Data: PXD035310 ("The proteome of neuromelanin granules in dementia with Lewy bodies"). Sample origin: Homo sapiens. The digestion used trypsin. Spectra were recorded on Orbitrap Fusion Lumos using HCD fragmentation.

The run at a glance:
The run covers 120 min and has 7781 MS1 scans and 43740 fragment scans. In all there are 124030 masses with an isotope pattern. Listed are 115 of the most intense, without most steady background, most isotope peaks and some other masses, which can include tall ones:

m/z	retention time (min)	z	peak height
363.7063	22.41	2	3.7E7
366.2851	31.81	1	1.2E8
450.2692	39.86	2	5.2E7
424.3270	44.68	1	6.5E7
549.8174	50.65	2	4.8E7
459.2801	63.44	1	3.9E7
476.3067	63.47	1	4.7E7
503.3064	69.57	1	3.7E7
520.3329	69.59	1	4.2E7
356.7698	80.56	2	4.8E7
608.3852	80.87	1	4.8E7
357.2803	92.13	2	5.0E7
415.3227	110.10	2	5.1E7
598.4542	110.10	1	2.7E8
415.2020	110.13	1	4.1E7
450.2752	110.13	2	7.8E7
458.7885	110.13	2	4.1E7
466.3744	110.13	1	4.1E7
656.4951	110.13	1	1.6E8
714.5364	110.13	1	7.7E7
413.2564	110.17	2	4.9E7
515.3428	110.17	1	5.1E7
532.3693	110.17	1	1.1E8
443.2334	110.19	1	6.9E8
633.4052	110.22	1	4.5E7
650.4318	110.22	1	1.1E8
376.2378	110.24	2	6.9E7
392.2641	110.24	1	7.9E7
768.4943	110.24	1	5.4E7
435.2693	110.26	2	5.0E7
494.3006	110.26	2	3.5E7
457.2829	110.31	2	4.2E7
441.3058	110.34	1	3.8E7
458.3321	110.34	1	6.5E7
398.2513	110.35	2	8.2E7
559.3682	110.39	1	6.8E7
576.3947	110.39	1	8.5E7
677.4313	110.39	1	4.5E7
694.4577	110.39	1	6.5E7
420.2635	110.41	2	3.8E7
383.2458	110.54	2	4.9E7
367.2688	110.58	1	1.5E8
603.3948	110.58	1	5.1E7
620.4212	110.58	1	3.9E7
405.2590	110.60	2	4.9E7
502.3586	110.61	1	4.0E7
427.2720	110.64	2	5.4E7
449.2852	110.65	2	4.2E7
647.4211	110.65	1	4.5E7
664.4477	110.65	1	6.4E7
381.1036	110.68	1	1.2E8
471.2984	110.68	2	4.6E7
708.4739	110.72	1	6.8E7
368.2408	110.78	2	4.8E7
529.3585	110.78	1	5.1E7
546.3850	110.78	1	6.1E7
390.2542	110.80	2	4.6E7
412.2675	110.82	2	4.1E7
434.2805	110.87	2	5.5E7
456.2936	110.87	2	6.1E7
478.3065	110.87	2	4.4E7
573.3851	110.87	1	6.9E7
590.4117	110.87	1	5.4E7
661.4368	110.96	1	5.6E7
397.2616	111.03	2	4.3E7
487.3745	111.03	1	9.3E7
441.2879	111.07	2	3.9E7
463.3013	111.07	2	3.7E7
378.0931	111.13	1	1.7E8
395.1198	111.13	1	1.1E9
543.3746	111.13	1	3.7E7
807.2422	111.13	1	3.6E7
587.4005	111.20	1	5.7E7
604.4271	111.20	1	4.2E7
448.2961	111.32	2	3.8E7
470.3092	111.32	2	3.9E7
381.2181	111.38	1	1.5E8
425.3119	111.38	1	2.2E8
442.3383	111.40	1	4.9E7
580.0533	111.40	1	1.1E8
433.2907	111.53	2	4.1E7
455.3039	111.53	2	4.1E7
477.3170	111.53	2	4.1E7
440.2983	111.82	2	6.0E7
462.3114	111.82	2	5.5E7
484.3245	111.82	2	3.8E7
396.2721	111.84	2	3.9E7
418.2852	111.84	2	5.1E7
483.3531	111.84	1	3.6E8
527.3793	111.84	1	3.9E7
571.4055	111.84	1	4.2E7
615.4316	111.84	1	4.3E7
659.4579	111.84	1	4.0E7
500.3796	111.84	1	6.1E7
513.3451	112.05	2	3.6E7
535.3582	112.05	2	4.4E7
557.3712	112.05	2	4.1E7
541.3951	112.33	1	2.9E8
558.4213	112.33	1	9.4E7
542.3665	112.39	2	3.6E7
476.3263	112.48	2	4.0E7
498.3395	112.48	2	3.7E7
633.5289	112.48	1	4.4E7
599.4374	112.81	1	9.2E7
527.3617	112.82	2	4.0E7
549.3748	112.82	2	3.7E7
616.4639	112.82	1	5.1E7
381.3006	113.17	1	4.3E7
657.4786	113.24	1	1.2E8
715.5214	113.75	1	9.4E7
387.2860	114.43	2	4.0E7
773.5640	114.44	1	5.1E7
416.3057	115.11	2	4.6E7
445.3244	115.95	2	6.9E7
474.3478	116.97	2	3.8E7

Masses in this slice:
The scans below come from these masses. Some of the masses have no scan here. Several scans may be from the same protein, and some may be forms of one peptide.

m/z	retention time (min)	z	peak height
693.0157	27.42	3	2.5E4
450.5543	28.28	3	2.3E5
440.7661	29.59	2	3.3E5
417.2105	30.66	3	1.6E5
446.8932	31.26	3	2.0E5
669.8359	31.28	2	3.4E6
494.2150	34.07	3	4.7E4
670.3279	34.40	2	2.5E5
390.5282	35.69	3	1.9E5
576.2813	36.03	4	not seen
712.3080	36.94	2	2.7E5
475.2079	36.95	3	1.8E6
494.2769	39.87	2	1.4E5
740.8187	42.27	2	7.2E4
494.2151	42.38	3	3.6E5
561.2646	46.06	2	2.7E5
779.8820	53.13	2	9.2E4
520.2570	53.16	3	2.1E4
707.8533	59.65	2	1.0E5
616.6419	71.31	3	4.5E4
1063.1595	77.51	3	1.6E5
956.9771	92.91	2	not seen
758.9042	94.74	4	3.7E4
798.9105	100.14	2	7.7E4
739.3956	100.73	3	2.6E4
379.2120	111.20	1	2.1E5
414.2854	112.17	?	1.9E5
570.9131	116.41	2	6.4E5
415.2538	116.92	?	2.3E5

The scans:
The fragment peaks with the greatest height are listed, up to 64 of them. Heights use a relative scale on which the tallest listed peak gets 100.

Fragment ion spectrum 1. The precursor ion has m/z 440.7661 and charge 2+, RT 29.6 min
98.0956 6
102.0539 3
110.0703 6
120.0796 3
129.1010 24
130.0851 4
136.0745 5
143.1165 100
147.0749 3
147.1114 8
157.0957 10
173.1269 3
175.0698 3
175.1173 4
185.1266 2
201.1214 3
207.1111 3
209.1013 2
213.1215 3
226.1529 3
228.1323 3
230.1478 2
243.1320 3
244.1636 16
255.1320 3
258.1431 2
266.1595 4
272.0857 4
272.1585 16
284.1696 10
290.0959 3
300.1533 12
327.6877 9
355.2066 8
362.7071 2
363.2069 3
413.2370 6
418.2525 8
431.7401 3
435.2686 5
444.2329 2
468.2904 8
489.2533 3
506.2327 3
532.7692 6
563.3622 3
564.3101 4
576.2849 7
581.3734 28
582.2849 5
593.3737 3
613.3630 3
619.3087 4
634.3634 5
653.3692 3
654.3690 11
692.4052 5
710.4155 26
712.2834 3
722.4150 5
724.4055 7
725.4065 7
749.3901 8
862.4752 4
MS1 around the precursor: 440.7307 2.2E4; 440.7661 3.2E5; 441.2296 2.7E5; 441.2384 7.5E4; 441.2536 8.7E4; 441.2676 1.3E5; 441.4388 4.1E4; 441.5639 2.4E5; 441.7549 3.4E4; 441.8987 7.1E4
Ranked matches: {"(cam)-IELLAHK": "strong"}
Fragment assignments:
147.1114,y1 +K
284.1696,y2 +H
355.2066,y3 +A
468.2904,y4 +L
581.3734,y5 +L
710.4155,y6 +E
300.1533,b2 +(cam)-IE
413.2370,b3 +L
129.1010,y1-H2O
130.0851,y1-NH3
266.1595,y2-H2O
692.4052,y6-H2O
143.1165,a1
272.1585,a2
185.1266,internal LA
209.1013,internal AH
243.1320,internal EL
435.2686,internal LLAH
102.0539,immonium E
110.0703,immonium H

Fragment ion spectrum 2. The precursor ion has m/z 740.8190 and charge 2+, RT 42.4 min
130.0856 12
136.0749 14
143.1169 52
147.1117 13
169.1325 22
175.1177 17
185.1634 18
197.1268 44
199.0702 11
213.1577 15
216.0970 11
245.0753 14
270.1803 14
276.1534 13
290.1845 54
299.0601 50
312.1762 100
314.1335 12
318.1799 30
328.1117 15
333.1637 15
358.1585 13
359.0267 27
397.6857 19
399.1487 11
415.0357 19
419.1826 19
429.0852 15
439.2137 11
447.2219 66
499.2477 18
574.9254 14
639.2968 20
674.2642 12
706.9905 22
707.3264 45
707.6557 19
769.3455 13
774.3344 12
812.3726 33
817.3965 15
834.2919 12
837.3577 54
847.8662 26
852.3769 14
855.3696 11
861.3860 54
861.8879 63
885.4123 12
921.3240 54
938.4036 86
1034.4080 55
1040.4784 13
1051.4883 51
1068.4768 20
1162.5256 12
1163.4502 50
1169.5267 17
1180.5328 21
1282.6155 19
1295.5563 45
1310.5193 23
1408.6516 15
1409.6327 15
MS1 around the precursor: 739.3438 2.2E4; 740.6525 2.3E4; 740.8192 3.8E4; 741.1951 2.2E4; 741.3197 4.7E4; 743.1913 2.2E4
Ranked matches: {"(cam)-IFEISC(cam)C(cam)SDHR": "moderate"}
Fragment assignments:
175.1177,y1 +R
312.1762,y2 +H
674.2642,y5 +C(cam)SD
834.2919,y6 +C(cam)
921.3240,y7 +S
1034.4080,y8 +I
1163.4502,y9 +E
1310.5193,y10 +F
318.1799,b2 +(cam)-IF
447.2219,b3 +E
143.1169,a1
290.1845,a2

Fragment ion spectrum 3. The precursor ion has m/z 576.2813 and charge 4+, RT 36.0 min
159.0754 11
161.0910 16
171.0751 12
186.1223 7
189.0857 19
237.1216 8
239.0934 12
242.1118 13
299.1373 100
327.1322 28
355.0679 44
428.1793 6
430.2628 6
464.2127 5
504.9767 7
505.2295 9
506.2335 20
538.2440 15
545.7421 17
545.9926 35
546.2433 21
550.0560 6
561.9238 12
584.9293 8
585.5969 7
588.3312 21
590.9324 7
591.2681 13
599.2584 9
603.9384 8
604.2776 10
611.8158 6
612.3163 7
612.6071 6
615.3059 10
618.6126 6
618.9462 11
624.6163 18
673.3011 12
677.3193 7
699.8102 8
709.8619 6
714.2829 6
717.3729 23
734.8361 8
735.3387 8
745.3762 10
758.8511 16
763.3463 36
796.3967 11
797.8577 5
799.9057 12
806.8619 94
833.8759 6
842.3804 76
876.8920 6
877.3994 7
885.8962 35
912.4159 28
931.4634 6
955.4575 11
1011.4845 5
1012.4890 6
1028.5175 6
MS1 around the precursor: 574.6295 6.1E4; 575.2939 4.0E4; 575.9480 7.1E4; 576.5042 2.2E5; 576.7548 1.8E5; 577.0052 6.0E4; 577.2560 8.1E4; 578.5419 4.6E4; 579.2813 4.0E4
Ranked matches: no confident match

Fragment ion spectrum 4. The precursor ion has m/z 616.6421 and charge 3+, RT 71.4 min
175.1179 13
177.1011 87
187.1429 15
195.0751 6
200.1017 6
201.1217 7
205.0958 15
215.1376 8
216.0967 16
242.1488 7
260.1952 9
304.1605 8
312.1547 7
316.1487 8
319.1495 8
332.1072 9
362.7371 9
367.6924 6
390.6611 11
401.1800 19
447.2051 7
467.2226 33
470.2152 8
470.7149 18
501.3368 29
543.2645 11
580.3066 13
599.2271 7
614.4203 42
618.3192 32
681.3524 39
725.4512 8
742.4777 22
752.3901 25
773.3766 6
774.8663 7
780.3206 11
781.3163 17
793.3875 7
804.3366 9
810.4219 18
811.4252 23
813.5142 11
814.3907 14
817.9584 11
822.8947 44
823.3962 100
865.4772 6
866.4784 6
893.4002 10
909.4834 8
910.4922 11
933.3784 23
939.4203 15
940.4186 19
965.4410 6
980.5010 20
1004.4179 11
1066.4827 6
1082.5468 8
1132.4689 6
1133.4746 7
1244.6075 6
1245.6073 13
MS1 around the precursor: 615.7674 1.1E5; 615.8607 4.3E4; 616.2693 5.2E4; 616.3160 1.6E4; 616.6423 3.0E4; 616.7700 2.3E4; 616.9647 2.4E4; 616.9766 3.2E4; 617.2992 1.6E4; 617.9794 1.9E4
Ranked matches: unknown

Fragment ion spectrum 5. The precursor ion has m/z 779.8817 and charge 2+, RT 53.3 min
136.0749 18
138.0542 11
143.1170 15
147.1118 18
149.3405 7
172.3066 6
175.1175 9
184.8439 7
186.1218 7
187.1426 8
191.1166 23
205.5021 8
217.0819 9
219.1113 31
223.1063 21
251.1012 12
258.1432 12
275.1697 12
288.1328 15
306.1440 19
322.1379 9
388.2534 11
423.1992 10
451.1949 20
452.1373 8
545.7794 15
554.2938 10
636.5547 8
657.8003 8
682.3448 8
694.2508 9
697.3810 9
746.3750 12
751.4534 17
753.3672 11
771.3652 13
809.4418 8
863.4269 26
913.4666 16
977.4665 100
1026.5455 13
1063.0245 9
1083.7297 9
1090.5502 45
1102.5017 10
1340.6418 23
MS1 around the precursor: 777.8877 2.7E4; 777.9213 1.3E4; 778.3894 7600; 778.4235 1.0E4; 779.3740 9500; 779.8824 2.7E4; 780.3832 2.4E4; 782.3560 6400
Ranked matches: {"FASYINNDM(ox)VLQK": "very strong"}
Fragment assignments:
147.1118,y1 +K
275.1697,y2 +Q
388.2534,y3 +L
863.4269,y7
977.4665,y8 +N
1090.5502,y9 +I
545.7794,y9^2+
1340.6418,y11 +SY
219.1113,b2 +FA
306.1440,b3 +S
258.1432,y2-NH3
913.4666,y8-CH4SO
1026.5455,y9-CH4SO
288.1328,b3-H2O
451.1949,b4-H2O
191.1166,a2
771.3652,p-NH3^2+
223.1063,internal SY-CO
251.1012,internal SY
322.1379,internal ASY
136.0749,immonium Y

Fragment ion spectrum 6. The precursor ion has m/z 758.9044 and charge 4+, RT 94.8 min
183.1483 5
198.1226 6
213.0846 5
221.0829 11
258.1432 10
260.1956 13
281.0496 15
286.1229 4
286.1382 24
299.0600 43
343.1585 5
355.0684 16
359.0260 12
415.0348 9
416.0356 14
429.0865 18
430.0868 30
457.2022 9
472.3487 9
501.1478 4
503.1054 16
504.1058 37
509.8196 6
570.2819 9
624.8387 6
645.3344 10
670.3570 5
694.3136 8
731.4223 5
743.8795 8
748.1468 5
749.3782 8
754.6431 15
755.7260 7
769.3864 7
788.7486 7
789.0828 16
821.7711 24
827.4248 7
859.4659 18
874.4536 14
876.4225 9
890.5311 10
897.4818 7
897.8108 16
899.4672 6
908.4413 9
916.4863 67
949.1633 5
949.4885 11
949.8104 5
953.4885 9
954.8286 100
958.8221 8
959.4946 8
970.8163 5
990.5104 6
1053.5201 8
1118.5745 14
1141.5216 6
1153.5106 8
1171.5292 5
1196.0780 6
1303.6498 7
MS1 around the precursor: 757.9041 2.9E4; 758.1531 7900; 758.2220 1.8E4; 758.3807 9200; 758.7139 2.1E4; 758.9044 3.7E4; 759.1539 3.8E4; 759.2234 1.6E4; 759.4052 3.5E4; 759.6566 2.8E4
Ranked matches: {"(cam)-IDGNLVVRPYTPISSDDDKGFVDLVIK": "moderate", "ID(cam)GNLVVRPYTPISSDDDKGFVDLVIK": "very weak"}
The peaks do not settle the modification site.
Fragment assignments, taking the likeliest candidate:
260.1956,y2 +IK
472.3487,y4 +LV
890.5311,y8
509.8196,y9^2+ +K
624.8387,y11^2+ +DD
769.3864,y14^2+ +SSD
874.4536,y16^2+ +PI
755.7260,y20^3+
788.7486,y21^3+ +V
821.7711,y22^3+ +V
859.4659,y23^3+ +L
897.4818,y24^3+ +N
916.4863,y25^3+ +G
954.8286,y26^3+ +D
286.1382,b2 +(cam)-ID
343.1585,b3 +G
457.2022,b4 +N
570.2819,b5 +L
258.1432,a2
754.6431,p-NH3^4+
789.0828,y21^3+ 13C
897.8108,y24^3+ 13C

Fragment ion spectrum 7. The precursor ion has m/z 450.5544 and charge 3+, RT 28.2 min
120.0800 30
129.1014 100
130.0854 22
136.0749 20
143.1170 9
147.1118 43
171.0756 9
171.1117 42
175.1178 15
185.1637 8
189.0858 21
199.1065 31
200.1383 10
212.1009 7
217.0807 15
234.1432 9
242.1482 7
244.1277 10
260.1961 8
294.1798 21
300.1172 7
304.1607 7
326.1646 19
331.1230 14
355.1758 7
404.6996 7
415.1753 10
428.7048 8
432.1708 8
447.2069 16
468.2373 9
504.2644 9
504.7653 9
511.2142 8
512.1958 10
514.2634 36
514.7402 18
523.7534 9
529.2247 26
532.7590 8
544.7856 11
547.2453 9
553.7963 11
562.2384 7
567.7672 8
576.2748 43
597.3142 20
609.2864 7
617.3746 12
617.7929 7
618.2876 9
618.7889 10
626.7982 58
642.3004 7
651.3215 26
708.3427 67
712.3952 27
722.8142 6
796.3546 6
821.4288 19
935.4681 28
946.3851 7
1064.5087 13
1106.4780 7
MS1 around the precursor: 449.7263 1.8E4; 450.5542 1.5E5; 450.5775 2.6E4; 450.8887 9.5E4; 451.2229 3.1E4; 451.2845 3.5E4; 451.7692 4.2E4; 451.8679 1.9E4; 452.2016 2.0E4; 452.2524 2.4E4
Ranked matches: {"PTSENLGHGYFK": "very strong"}
Fragment assignments:
147.1118,y1 +K
294.1798,y2 +F
514.2634,y4 +GY
651.3215,y5 +H
326.1646,y5^2+
708.3427,y6 +G
821.4288,y7 +L
935.4681,y8 +N
468.2373,y8^2+
1064.5087,y9 +E
532.7590,y9^2+
576.2748,y10^2+ +S
626.7982,y11^2+ +T
199.1065,b2 +PT
529.2247,b5 +SEN
642.3004,b6 +L
447.2069,b9^2+ +GHG
129.1014,y1-H2O
130.0854,y1-NH3
523.7534,y9-H2O^2+
567.7672,y10-NH3^2+
617.7929,y11-H2O^2+
618.2876,y11-NH3^2+
511.2142,b5-H2O
512.1958,b5-NH3
171.1117,a2
171.0756,internal TS-H2O
189.0858,internal TS
217.0807,internal SE
331.1230,internal SEN
432.1708,internal TSEN
120.0800,immonium F
136.0749,immonium Y
618.7889,y11-NH3^2+ 13C

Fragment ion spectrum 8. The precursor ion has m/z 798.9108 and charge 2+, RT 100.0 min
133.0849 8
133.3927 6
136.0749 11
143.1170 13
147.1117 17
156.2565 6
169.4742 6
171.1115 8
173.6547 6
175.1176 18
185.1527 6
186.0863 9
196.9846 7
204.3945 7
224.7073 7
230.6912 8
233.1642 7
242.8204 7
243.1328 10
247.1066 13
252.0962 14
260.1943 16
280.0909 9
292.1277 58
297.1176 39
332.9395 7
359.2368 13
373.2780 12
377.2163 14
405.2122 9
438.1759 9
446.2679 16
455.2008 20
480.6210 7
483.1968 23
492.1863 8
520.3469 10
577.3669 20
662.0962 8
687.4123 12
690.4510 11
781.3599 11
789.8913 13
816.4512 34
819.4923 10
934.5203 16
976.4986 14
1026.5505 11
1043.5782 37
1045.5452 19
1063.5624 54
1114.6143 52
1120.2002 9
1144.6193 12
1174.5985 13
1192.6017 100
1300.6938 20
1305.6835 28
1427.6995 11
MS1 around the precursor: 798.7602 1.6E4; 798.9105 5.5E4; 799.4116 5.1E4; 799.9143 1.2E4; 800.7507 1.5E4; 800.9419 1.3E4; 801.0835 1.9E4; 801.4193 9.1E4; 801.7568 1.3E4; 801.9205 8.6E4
Ranked matches: {"SGFIEEDELGFILK": "very strong"}
Fragment assignments:
147.1117,y1 +K
260.1943,y2 +L
373.2780,y3 +I
520.3469,y4 +F
577.3669,y5 +G
690.4510,y6 +L
819.4923,y7 +E
934.5203,y8 +D
1063.5624,y9 +E
1192.6017,y10 +E
1305.6835,y11 +I
292.1277,b3 +SGF
405.2122,b4 +I
1045.5452,y9-H2O
1174.5985,y10-H2O
377.2163,a4
143.1170,internal LG-CO
171.1115,internal LG
243.1328,internal IE

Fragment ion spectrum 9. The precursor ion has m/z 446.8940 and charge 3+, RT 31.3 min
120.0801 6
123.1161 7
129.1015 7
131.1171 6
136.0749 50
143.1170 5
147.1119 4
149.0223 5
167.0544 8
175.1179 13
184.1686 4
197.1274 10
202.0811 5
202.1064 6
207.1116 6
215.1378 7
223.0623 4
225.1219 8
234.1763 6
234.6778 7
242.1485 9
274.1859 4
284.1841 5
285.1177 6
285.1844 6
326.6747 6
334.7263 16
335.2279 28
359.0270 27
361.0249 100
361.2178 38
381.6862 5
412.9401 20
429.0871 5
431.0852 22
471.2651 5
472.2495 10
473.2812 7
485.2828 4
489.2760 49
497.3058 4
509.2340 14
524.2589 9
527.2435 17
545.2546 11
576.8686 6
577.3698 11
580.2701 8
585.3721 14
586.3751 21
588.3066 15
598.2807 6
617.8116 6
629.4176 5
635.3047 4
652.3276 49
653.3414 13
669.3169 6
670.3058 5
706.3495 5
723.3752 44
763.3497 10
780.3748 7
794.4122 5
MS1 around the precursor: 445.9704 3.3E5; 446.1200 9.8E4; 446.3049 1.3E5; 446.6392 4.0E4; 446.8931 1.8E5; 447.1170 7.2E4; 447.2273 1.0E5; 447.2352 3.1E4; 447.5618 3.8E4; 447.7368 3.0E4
Ranked matches: {"ELSNTAAYQSVR": "very strong"}
Fragment assignments:
175.1179,y1 +R
274.1859,y2 +V
361.2178,y3 +S
489.2760,y4 +Q
326.6747,y5^2+ +Y
723.3752,y6 +A
794.4122,y7 +A
545.2546,b5
471.2651,y4-H2O
472.2495,y4-NH3
706.3495,y6-NH3
225.1219,b2-H2O
527.2435,b5-H2O
598.2807,b6-H2O
669.3169,b7-H2O
670.3058,b7-NH3
215.1378,a2
136.0749,immonium Y

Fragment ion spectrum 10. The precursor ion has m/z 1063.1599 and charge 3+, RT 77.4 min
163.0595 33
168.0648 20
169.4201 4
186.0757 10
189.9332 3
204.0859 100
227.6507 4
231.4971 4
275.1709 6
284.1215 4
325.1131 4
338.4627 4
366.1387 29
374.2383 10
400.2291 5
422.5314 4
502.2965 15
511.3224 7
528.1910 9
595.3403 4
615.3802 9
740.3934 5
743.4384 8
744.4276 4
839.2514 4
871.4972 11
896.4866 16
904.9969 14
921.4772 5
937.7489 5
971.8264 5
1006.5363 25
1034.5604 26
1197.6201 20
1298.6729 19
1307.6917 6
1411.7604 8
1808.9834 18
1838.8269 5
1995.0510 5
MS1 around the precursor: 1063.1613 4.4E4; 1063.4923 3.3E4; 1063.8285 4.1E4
Ranked matches: {"GLLN(HexNAc2Hex6)LTYYQQIQVQK": "strong"}
Fragment assignments:
275.1709,y2 +QK
374.2383,y3 +V
502.2965,y4 +Q
615.3802,y5 +I
743.4384,y6 +Q
871.4972,y7 +Q
1034.5604,y8 +Y
1197.6201,y9 +Y
1298.6729,y10 +T
1411.7604,y11 +L
511.3224,b5
1307.6917,b11
595.3403,b6-NH3
921.4772,b8-NH3
168.0648,ox HexNAc-2H2O
186.0757,ox HexNAc-H2O
204.0859,ox HexNAc
366.1387,ox HexHexNAc
528.1910,ox Hex2HexNAc
904.9969,Y0^2+
1006.5363,Y1^2+
1808.9834,Y0

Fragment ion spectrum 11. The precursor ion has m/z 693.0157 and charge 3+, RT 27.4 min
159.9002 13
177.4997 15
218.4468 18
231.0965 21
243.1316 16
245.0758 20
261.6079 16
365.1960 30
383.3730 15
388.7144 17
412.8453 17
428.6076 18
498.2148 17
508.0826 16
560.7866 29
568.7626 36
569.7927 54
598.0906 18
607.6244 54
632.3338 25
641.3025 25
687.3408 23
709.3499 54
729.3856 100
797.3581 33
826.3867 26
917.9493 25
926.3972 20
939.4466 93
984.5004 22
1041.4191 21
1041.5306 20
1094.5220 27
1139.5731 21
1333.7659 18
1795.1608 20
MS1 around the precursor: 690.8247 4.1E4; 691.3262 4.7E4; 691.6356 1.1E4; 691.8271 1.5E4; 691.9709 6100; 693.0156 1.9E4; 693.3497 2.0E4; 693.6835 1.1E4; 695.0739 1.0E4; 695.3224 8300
Ranked matches: {"TEEARPSPAPGPGTPTGTPTR": "strong"}
Fragment assignments:
632.3338,y6
729.3856,y7 +P
365.1960,y7^2+
984.5004,y10 +PGT
1041.5306,y11 +G
569.7927,y12^2+ +P
231.0965,b2 +TE
939.4466,b9
560.7866,y12-H2O^2+
687.3408,p-NH3^3+

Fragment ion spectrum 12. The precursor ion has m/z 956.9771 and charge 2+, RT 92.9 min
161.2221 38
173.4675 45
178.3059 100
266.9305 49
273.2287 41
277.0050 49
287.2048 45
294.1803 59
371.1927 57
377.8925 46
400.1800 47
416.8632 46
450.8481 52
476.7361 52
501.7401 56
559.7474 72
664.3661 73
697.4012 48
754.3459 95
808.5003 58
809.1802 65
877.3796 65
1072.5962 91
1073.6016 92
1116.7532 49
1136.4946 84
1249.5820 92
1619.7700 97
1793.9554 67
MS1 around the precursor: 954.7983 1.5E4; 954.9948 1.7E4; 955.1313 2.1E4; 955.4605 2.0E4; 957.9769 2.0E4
Ranked matches: no confident match

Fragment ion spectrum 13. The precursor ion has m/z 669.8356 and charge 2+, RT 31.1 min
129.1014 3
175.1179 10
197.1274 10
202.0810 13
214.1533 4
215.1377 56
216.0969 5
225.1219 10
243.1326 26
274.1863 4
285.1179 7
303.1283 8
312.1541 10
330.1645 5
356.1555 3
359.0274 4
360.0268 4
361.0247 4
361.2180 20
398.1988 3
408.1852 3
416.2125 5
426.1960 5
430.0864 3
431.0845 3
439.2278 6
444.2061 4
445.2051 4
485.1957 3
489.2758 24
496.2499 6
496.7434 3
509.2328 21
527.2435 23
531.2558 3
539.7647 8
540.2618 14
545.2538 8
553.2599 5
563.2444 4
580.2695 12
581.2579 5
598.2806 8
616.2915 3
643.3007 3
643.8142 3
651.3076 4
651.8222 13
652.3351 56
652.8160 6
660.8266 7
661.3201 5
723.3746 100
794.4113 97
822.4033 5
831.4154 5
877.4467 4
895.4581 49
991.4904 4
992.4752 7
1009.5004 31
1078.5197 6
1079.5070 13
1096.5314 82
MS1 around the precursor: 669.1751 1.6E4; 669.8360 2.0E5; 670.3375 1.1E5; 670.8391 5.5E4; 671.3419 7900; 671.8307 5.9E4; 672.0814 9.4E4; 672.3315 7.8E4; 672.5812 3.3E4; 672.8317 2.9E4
Same neutral mass as scan 9, at another charge and at about the same time. Shared peaks include scan 9's b5, y1, y2, y3, y4, y6 and y7.
Ranked matches: {"ELSNTAAYQSVR": "very strong"}
Fragment assignments:
175.1179,y1 +R
274.1863,y2 +V
361.2180,y3 +S
489.2758,y4 +Q
652.3351,y5 +Y
723.3746,y6 +A
794.4113,y7 +A
895.4581,y8 +T
1009.5004,y9 +N
1096.5314,y10 +S
243.1326,b2 +EL
330.1645,b3 +S
444.2061,b4 +N
545.2538,b5 +T
616.2915,b6 +A
877.4467,y8-H2O
439.2278,y8-H2O^2+
991.4904,y9-H2O
992.4752,y9-NH3
496.2499,y9-H2O^2+
496.7434,y9-NH3^2+
1078.5197,y10-H2O
1079.5070,y10-NH3
539.7647,y10-H2O^2+
540.2618,y10-NH3^2+
225.1219,b2-H2O
312.1541,b3-H2O
426.1960,b4-H2O
527.2435,b5-H2O
598.2806,b6-H2O
215.1377,a2
416.2125,a4
660.8266,p-H2O^2+
661.3201,p-NH3^2+
202.0810,internal SN
216.0969,internal NT
285.1179,internal SNT-H2O
303.1283,internal SNT

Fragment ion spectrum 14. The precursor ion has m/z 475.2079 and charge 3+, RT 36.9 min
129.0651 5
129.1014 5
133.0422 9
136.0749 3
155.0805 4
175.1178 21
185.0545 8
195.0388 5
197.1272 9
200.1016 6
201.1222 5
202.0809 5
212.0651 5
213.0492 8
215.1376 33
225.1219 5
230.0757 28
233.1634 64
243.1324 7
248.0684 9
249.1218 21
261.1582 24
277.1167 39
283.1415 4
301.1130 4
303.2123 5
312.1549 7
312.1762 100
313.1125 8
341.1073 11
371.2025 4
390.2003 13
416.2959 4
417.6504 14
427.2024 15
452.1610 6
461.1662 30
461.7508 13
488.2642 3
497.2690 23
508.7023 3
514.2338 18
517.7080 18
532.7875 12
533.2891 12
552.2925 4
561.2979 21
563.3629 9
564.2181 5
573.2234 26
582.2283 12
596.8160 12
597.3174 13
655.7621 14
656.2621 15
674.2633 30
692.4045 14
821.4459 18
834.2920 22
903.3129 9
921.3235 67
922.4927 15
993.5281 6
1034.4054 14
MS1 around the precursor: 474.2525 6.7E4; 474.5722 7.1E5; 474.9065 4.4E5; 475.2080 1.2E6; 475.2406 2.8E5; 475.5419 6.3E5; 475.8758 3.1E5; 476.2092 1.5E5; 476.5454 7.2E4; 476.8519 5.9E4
Ranked matches: {"IFEISC(cam)C(cam)SDHR": "very strong"}
Fragment assignments:
175.1178,y1 +R
312.1762,y2 +H
427.2024,y3 +D
514.2338,y4 +S
674.2633,y5 +C(cam)
834.2920,y6 +C(cam)
417.6504,y6^2+
921.3235,y7 +S
461.1662,y7^2+
1034.4054,y8 +I
517.7080,y8^2+
582.2283,y9^2+ +E
655.7621,y10^2+ +F
261.1582,b2 +IF
390.2003,b3 +E
903.3129,y7-H2O
452.1610,y7-H2O^2+
508.7023,y8-H2O^2+
573.2234,y9-H2O^2+
233.1634,a2
201.1222,internal IS
215.1376,internal EI-CO
225.1219,internal EI-H2O
243.1324,internal EI
248.0684,internal SC(cam)
249.1218,internal FE-CO
277.1167,internal FE
133.0422,immonium C(cam)
656.2621,y10^2+ 13C
Probable co-eluting peptide: DNAGAATEEFIKR/3 at m/z 474.57, with b2 230.0757, b3 301.1130, y2 303.2123, y3 416.2959, y4 563.3629, y5 692.4045, y6 821.4459, y7 922.4927, y8 993.5281

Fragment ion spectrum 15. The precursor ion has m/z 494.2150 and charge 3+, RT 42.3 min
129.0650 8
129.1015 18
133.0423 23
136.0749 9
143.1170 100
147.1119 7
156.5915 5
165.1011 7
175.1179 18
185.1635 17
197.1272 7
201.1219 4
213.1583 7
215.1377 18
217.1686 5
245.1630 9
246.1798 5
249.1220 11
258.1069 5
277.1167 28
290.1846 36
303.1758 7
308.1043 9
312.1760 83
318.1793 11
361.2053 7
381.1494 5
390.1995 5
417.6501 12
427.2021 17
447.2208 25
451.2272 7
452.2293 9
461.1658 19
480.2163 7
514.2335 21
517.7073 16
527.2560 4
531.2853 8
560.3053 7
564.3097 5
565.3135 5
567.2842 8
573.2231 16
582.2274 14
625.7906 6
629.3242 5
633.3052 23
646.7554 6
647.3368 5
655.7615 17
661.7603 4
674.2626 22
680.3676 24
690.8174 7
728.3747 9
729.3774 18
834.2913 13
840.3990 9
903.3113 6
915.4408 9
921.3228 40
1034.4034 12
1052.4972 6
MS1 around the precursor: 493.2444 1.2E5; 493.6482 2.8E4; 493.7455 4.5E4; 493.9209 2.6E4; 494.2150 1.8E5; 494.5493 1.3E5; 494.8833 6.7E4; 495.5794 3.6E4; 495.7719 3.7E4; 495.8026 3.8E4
Compared with scan 14, this peptide measures about 57.02 Da heavier. Shared peaks include scan 14's y6, y6^2+, y7, y7^2+, y8, y8^2+, y9^2+ and y10^2+. Moved by the same mass: scan 14's b2 to 318.1793, b3 to 447.2208.
Ranked matches: {"(cam)-IFEISC(cam)C(cam)SDHR": "strong"}
Fragment assignments:
175.1179,y1 +R
312.1760,y2 +H
156.5915,y2^2+
427.2021,y3 +D
514.2335,y4 +S
674.2626,y5 +C(cam)
834.2913,y6 +C(cam)
417.6501,y6^2+
921.3228,y7 +S
461.1658,y7^2+
1034.4034,y8 +I
517.7073,y8^2+
582.2274,y9^2+ +E
655.7615,y10^2+ +F
318.1793,b2 +(cam)-IF
447.2208,b3 +E
560.3053,b4 +I
647.3368,b5 +S
903.3113,y7-H2O
573.2231,y9-H2O^2+
646.7554,y10-H2O^2+
629.3242,b5-H2O
143.1170,a1
290.1846,a2
201.1219,internal IS
249.1220,internal FE-CO
277.1167,internal FE
390.1995,internal FEI
133.0423,immonium C(cam)

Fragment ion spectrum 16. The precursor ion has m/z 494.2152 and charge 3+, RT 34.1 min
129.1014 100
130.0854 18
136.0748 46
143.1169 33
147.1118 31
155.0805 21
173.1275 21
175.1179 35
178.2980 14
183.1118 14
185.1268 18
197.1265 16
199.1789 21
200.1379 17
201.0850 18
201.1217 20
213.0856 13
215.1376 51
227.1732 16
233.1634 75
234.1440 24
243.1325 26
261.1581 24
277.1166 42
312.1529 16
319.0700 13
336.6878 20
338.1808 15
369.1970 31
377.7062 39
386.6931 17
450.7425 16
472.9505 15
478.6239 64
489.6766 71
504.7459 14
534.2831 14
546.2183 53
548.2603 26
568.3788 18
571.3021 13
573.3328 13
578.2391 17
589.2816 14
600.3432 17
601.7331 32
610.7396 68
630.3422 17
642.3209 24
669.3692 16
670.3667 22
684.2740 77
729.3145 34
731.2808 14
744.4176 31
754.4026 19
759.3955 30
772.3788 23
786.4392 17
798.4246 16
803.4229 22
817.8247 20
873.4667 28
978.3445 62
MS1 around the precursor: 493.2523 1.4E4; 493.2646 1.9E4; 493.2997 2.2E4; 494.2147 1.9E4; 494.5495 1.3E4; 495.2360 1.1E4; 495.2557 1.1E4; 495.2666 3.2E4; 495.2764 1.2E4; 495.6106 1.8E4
Relative to scan 14, this peptide measures about 57.02 Da heavier. The peaks in common include that scan's b2 and y1. Shifted by that mass, divided by the ion's charge: that scan's y2 to 369.1970, y5 to 731.2808, y7 to 978.3445, y7^2+ to 489.6766, y8^2+ to 546.2183.
Ranked matches: {"IFEISC(cam)C(cam)SDH(cam)R": "moderate"}
Fragment assignments:
175.1179,y1 +R
369.1970,y2 +H(cam)
731.2808,y5 +C(cam)SD
978.3445,y7 +SC(cam)
489.6766,y7^2+
546.2183,y8^2+ +I
610.7396,y9^2+ +E
684.2740,y10^2+ +F
261.1581,b2 +IF
601.7331,y9-H2O^2+
233.1634,a2

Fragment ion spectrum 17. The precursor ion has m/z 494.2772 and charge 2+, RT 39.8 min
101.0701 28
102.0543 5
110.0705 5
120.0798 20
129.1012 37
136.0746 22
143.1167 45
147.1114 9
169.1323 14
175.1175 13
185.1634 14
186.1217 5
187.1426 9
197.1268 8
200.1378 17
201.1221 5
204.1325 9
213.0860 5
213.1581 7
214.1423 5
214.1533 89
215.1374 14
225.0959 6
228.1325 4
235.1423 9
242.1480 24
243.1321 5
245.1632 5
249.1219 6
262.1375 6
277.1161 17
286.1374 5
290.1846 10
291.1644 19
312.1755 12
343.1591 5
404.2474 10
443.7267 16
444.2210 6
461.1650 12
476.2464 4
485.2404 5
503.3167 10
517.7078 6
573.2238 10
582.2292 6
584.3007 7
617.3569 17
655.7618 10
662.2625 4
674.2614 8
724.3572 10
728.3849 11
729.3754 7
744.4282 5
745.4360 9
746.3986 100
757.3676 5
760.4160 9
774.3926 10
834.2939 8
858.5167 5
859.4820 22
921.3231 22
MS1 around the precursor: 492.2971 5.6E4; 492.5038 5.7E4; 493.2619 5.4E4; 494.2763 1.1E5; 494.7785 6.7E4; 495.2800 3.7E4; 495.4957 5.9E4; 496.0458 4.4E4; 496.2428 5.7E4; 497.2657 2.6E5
Ranked matches: {"(cam)-ALENVLSGK": "moderate"}
Fragment assignments:
147.1114,y1 +K
204.1325,y2 +G
291.1644,y3 +S
404.2474,y4 +L
503.3167,y5 +V
617.3569,y6 +N
746.3986,y7 +E
859.4820,y8 +L
242.1480,b2 +(cam)-AL
584.3007,b5 +ENV
129.1012,y1-H2O
186.1217,y2-H2O
728.3849,y7-H2O
729.3754,y7-NH3
101.0701,a1
214.1533,a2
185.1634,internal VL-CO
201.1221,internal LS
213.1581,internal VL
215.1374,internal LE-CO
243.1321,internal LE
343.1591,internal ENV
102.0543,immonium E

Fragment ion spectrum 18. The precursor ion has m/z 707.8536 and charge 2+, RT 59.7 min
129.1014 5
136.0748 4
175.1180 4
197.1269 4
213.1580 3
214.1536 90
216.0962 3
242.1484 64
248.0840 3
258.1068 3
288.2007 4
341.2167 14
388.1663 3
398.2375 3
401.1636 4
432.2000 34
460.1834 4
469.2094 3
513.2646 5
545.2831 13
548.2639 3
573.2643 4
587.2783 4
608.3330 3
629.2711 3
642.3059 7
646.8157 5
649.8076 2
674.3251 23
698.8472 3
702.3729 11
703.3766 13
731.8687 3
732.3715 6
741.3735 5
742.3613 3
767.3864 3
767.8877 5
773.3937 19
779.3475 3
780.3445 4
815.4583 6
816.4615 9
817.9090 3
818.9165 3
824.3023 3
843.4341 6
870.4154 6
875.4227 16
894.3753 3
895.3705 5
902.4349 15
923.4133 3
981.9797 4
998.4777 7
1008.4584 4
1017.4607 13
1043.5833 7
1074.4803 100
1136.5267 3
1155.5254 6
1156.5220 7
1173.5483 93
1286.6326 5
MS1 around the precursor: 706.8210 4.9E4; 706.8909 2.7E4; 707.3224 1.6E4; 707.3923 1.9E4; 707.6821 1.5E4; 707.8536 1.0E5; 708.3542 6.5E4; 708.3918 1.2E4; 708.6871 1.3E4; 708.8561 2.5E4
Ranked matches: {"(cam)-ALVGDEVELPC(cam)R": "strong"}
Fragment assignments:
175.1180,y1 +R
432.2000,y3 +PC(cam)
545.2831,y4 +L
674.3251,y5 +E
773.3937,y6 +V
902.4349,y7 +E
1017.4607,y8 +D
1074.4803,y9 +G
1173.5483,y10 +V
587.2783,y10^2+
1286.6326,y11 +L
242.1484,b2 +(cam)-AL
341.2167,b3 +V
398.2375,b4 +G
513.2646,b5 +D
642.3059,b6 +E
741.3735,b7 +V
870.4154,b8 +E
1156.5220,y10-NH3
214.1536,a2
698.8472,p-H2O^2+
213.1580,internal LV
401.1636,internal VGDE

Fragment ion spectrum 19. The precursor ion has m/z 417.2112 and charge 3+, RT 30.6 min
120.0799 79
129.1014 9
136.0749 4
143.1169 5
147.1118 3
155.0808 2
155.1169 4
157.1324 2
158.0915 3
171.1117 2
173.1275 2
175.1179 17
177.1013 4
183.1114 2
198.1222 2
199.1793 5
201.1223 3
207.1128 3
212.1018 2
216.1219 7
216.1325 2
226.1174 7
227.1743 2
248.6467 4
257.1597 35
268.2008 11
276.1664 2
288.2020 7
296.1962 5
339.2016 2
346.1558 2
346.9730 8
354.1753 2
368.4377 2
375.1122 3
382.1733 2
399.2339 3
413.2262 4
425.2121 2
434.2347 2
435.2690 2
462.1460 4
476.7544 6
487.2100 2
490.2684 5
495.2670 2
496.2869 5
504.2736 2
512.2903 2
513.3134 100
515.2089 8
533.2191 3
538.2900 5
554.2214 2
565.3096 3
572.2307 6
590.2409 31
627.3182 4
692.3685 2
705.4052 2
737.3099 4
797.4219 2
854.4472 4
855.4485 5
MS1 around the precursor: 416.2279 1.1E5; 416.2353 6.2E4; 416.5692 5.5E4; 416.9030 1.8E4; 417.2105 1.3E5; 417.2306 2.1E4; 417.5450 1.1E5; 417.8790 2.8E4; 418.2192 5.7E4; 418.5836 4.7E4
Ranked matches: {"KSSDDGFPQIR": "very strong"}
Fragment assignments:
175.1179,y1 +R
288.2020,y2 +I
513.3134,y4 +PQ
257.1597,y4^2+
216.1325,b2 +KS
533.2191,b5 +SDD
590.2409,b6 +G
737.3099,b7 +F
158.0915,y1-NH3
399.2339,y3-NH3
496.2869,y4-NH3
248.6467,y4-NH3^2+
198.1222,b2-H2O
515.2089,b5-H2O
572.2307,b6-H2O
226.1174,internal PQ
339.2016,internal PQI
375.1122,internal SDDG
120.0799,immonium F

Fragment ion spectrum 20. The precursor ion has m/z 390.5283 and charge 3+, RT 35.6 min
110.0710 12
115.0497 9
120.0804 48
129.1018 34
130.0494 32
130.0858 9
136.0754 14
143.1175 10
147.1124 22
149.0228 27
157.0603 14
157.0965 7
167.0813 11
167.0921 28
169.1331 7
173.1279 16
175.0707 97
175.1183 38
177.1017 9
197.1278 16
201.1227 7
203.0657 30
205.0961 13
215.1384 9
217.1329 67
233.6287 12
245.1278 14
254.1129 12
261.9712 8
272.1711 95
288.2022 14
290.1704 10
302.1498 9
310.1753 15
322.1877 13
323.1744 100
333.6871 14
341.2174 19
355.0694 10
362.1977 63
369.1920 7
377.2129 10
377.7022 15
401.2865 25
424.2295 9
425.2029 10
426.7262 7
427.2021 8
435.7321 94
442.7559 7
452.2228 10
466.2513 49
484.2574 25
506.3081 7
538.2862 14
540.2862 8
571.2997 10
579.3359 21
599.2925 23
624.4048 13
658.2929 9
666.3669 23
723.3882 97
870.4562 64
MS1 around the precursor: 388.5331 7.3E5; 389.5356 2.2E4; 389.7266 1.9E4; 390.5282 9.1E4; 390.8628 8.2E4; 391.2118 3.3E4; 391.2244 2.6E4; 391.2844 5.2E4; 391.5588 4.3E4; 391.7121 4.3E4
Ranked matches: {"DSPFGSIH(cam)PR": "strong"}
Fragment assignments:
175.1183,y1 +R
272.1711,y2 +P
466.2513,y3 +H(cam)
233.6287,y3^2+
579.3359,y4 +I
290.1704,y4^2+
666.3669,y5 +S
333.6871,y5^2+
723.3882,y6 +G
362.1977,y6^2+
870.4562,y7 +F
435.7321,y7^2+
484.2574,y8^2+ +P
323.1744,y8^3+
203.0657,b2 +DS
426.7262,y7-H2O^2+
175.0707,a2
173.1279,internal SI-CO
177.1017,internal FG-CO
201.1227,internal SI
205.0961,internal FG
217.1329,internal PF-CO
245.1278,internal PF
302.1498,internal PFG
452.2228,internal GSIH(cam)
110.0710,immonium H
120.0804,immonium F

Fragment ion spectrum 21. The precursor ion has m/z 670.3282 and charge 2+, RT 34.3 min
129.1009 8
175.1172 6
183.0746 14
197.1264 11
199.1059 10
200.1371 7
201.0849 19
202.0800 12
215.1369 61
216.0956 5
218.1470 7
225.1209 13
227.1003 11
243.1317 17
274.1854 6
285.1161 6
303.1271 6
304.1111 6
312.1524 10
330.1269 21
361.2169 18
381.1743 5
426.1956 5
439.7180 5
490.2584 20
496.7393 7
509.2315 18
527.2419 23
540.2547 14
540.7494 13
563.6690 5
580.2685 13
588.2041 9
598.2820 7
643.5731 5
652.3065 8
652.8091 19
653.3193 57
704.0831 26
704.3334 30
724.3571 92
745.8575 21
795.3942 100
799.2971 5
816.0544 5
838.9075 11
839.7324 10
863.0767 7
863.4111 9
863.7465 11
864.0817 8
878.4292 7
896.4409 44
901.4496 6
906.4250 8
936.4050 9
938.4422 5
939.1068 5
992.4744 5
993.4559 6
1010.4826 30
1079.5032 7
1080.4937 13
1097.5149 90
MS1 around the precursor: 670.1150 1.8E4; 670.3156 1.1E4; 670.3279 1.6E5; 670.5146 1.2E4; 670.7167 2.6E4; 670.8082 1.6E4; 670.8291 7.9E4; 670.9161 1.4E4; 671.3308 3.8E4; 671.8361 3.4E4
Relative to scan 9, this peptide measures about 0.98 Da heavier. Recurring here: that scan's y1, y2 and y3. Moved by the same mass: scan 9's y4 to 490.2584, y6 to 724.3571, y7 to 795.3942.
Ranked matches: {"ELSNTAAYQ(deam)SVR": "very strong"}
Fragment assignments:
175.1172,y1 +R
274.1854,y2 +V
361.2169,y3 +S
490.2584,y4 +Q(deam)
653.3193,y5 +Y
724.3571,y6 +A
795.3942,y7 +A
896.4409,y8 +T
1010.4826,y9 +N
1097.5149,y10 +S
243.1317,b2 +EL
878.4292,y8-H2O
439.7180,y8-H2O^2+
992.4744,y9-H2O
993.4559,y9-NH3
496.7393,y9-H2O^2+
1079.5032,y10-H2O
1080.4937,y10-NH3
540.2547,y10-H2O^2+
540.7494,y10-NH3^2+
225.1209,b2-H2O
312.1524,b3-H2O
426.1956,b4-H2O
527.2419,b5-H2O
598.2820,b6-H2O
215.1369,a2
202.0800,internal SN
216.0956,internal NT
285.1161,internal SNT-H2O
303.1271,internal SNT

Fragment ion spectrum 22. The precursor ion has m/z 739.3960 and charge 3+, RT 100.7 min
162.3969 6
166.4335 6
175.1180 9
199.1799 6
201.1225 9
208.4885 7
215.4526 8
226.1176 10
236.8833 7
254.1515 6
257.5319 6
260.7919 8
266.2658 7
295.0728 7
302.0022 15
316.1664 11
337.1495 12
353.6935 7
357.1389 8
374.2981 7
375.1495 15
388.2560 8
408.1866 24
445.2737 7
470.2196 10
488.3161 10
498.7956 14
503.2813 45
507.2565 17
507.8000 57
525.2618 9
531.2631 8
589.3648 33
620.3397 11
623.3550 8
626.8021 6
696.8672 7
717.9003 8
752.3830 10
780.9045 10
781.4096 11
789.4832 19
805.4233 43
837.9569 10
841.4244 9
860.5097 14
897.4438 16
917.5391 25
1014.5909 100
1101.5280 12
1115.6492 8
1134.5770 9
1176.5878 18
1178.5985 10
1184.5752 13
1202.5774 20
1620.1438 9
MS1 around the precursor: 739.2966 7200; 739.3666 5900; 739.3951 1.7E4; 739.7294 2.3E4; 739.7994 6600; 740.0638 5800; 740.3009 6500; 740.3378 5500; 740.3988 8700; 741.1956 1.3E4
Ranked matches: {"EPAGAVIW(ox)GFGTPGATVTVTLR": "weak"}
Fragment assignments:
175.1180,y1 +R
488.3161,y4 +VTL
589.3648,y5 +T
789.4832,y7 +TV
860.5097,y8 +A
917.5391,y9 +G
1014.5909,y10 +P
507.8000,y10^2+
1115.6492,y11 +T
525.2618,b6
897.4438,b9 +IW(ox)G
1101.5280,b11 +FG
1202.5774,b12 +T
498.7956,y10-H2O^2+
780.9045,y15-H2O^2+
781.4096,y15-NH3^2+
337.1495,b4-H2O
408.1866,b5-H2O
507.2565,b6-H2O
620.3397,b7-H2O
1184.5752,b12-H2O
201.1225,internal TV
226.1176,internal PAG
316.1664,internal IW(ox)

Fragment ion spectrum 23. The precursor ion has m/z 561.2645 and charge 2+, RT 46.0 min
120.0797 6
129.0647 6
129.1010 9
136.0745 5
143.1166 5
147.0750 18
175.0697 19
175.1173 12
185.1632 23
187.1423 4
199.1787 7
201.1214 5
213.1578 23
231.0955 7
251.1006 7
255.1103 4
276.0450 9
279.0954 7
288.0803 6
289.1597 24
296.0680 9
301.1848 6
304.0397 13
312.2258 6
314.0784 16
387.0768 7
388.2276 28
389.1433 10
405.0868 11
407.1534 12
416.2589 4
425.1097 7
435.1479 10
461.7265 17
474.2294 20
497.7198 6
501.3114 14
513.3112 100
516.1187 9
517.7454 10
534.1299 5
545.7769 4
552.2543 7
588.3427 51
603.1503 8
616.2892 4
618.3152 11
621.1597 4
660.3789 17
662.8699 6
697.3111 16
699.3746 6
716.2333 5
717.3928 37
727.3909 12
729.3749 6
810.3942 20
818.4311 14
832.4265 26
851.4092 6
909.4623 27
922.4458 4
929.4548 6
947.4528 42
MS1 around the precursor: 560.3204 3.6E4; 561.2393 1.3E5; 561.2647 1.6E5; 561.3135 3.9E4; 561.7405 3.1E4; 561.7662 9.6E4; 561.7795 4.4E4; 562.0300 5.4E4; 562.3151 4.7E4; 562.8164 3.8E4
Ranked matches: {"SSDDGFPQIR": "very strong"}
Fragment assignments:
175.1173,y1 +R
416.2589,y3 +QI
513.3112,y4 +P
660.3789,y5 +F
717.3928,y6 +G
832.4265,y7 +D
947.4528,y8 +D
474.2294,y8^2+
517.7454,y9^2+ +S
175.0697,b2 +SS
147.0750,a2
552.2543,p-H2O^2+
288.0803,internal DDG
435.1479,internal DDGF
120.0797,immonium F
Probable co-eluting peptide: VLVLSQDYGK/2 at m/z 561.31, with b2 213.1578, b3 312.2258, y6 697.3111, y7 810.3942, y8 909.4623

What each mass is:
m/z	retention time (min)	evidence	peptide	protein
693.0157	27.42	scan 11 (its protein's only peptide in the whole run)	TEEARPSPAPGPGTPTGTPTR	TBC1D10B (rests on one peptide)
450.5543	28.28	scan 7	PTSENLGHGYFK	SIAE
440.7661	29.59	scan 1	(cam)-IELLAHK	SIAE
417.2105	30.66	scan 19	KSSDDGFPQIR	SIAE
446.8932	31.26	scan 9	ELSNTAAYQSVR	SIAE
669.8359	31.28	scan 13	ELSNTAAYQSVR	SIAE
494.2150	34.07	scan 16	IFEISC(cam)C(cam)SDH(cam)R (uncertain)	SIAE, if the peptide is right
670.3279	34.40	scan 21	ELSNTAAYQ(deam)SVR	SIAE
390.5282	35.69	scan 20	DSPFGSIH(cam)PR	SIAE
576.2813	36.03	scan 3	unassigned	-
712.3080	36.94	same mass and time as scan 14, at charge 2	IFEISC(cam)C(cam)SDHR	SIAE
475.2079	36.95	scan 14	IFEISC(cam)C(cam)SDHR	SIAE
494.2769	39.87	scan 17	(cam)-ALENVLSGK (uncertain)	NDUFA2, if the peptide is right
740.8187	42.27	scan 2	(cam)-IFEISC(cam)C(cam)SDHR (uncertain)	SIAE, if the peptide is right
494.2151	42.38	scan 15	(cam)-IFEISC(cam)C(cam)SDHR	SIAE
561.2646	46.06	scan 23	SSDDGFPQIR	SIAE
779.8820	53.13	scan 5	FASYINNDM(ox)VLQK	SIAE
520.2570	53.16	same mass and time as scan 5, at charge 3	FASYINNDM(ox)VLQK	SIAE
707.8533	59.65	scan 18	(cam)-ALVGDEVELPC(cam)R	MOG
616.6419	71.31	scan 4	unassigned	-
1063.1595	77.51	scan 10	GLLN(HexNAc2Hex6)LTYYQQIQVQK	SIAE
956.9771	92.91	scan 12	unassigned	-
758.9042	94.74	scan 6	(cam)-IDGNLVVRPYTPISSDDDKGFVDLVIK (site uncertain)	CYB5R3
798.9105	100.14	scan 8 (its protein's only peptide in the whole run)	SGFIEEDELGFILK	PVALB (rests on one peptide)
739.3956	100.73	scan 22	EPAGAVIW(ox)GFGTPGATVTVTLR (only a guess)	SIAE, if the peptide is right
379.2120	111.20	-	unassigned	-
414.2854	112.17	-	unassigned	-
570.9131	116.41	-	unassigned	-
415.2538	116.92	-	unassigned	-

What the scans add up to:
- Scans 1, 5, 7, 9, 10, 13, 14, 15, 19, 20, 21 and 23: 9 peptides of Sialate O-acetylesterase (SIAE, Q9HAT2). These scans cover residues 28-40, 142-153, 179-190, 330-340, 370-379, 412-433 and 438-448 of its 523 residues. Scans 2, 16 and 22 may belong here too.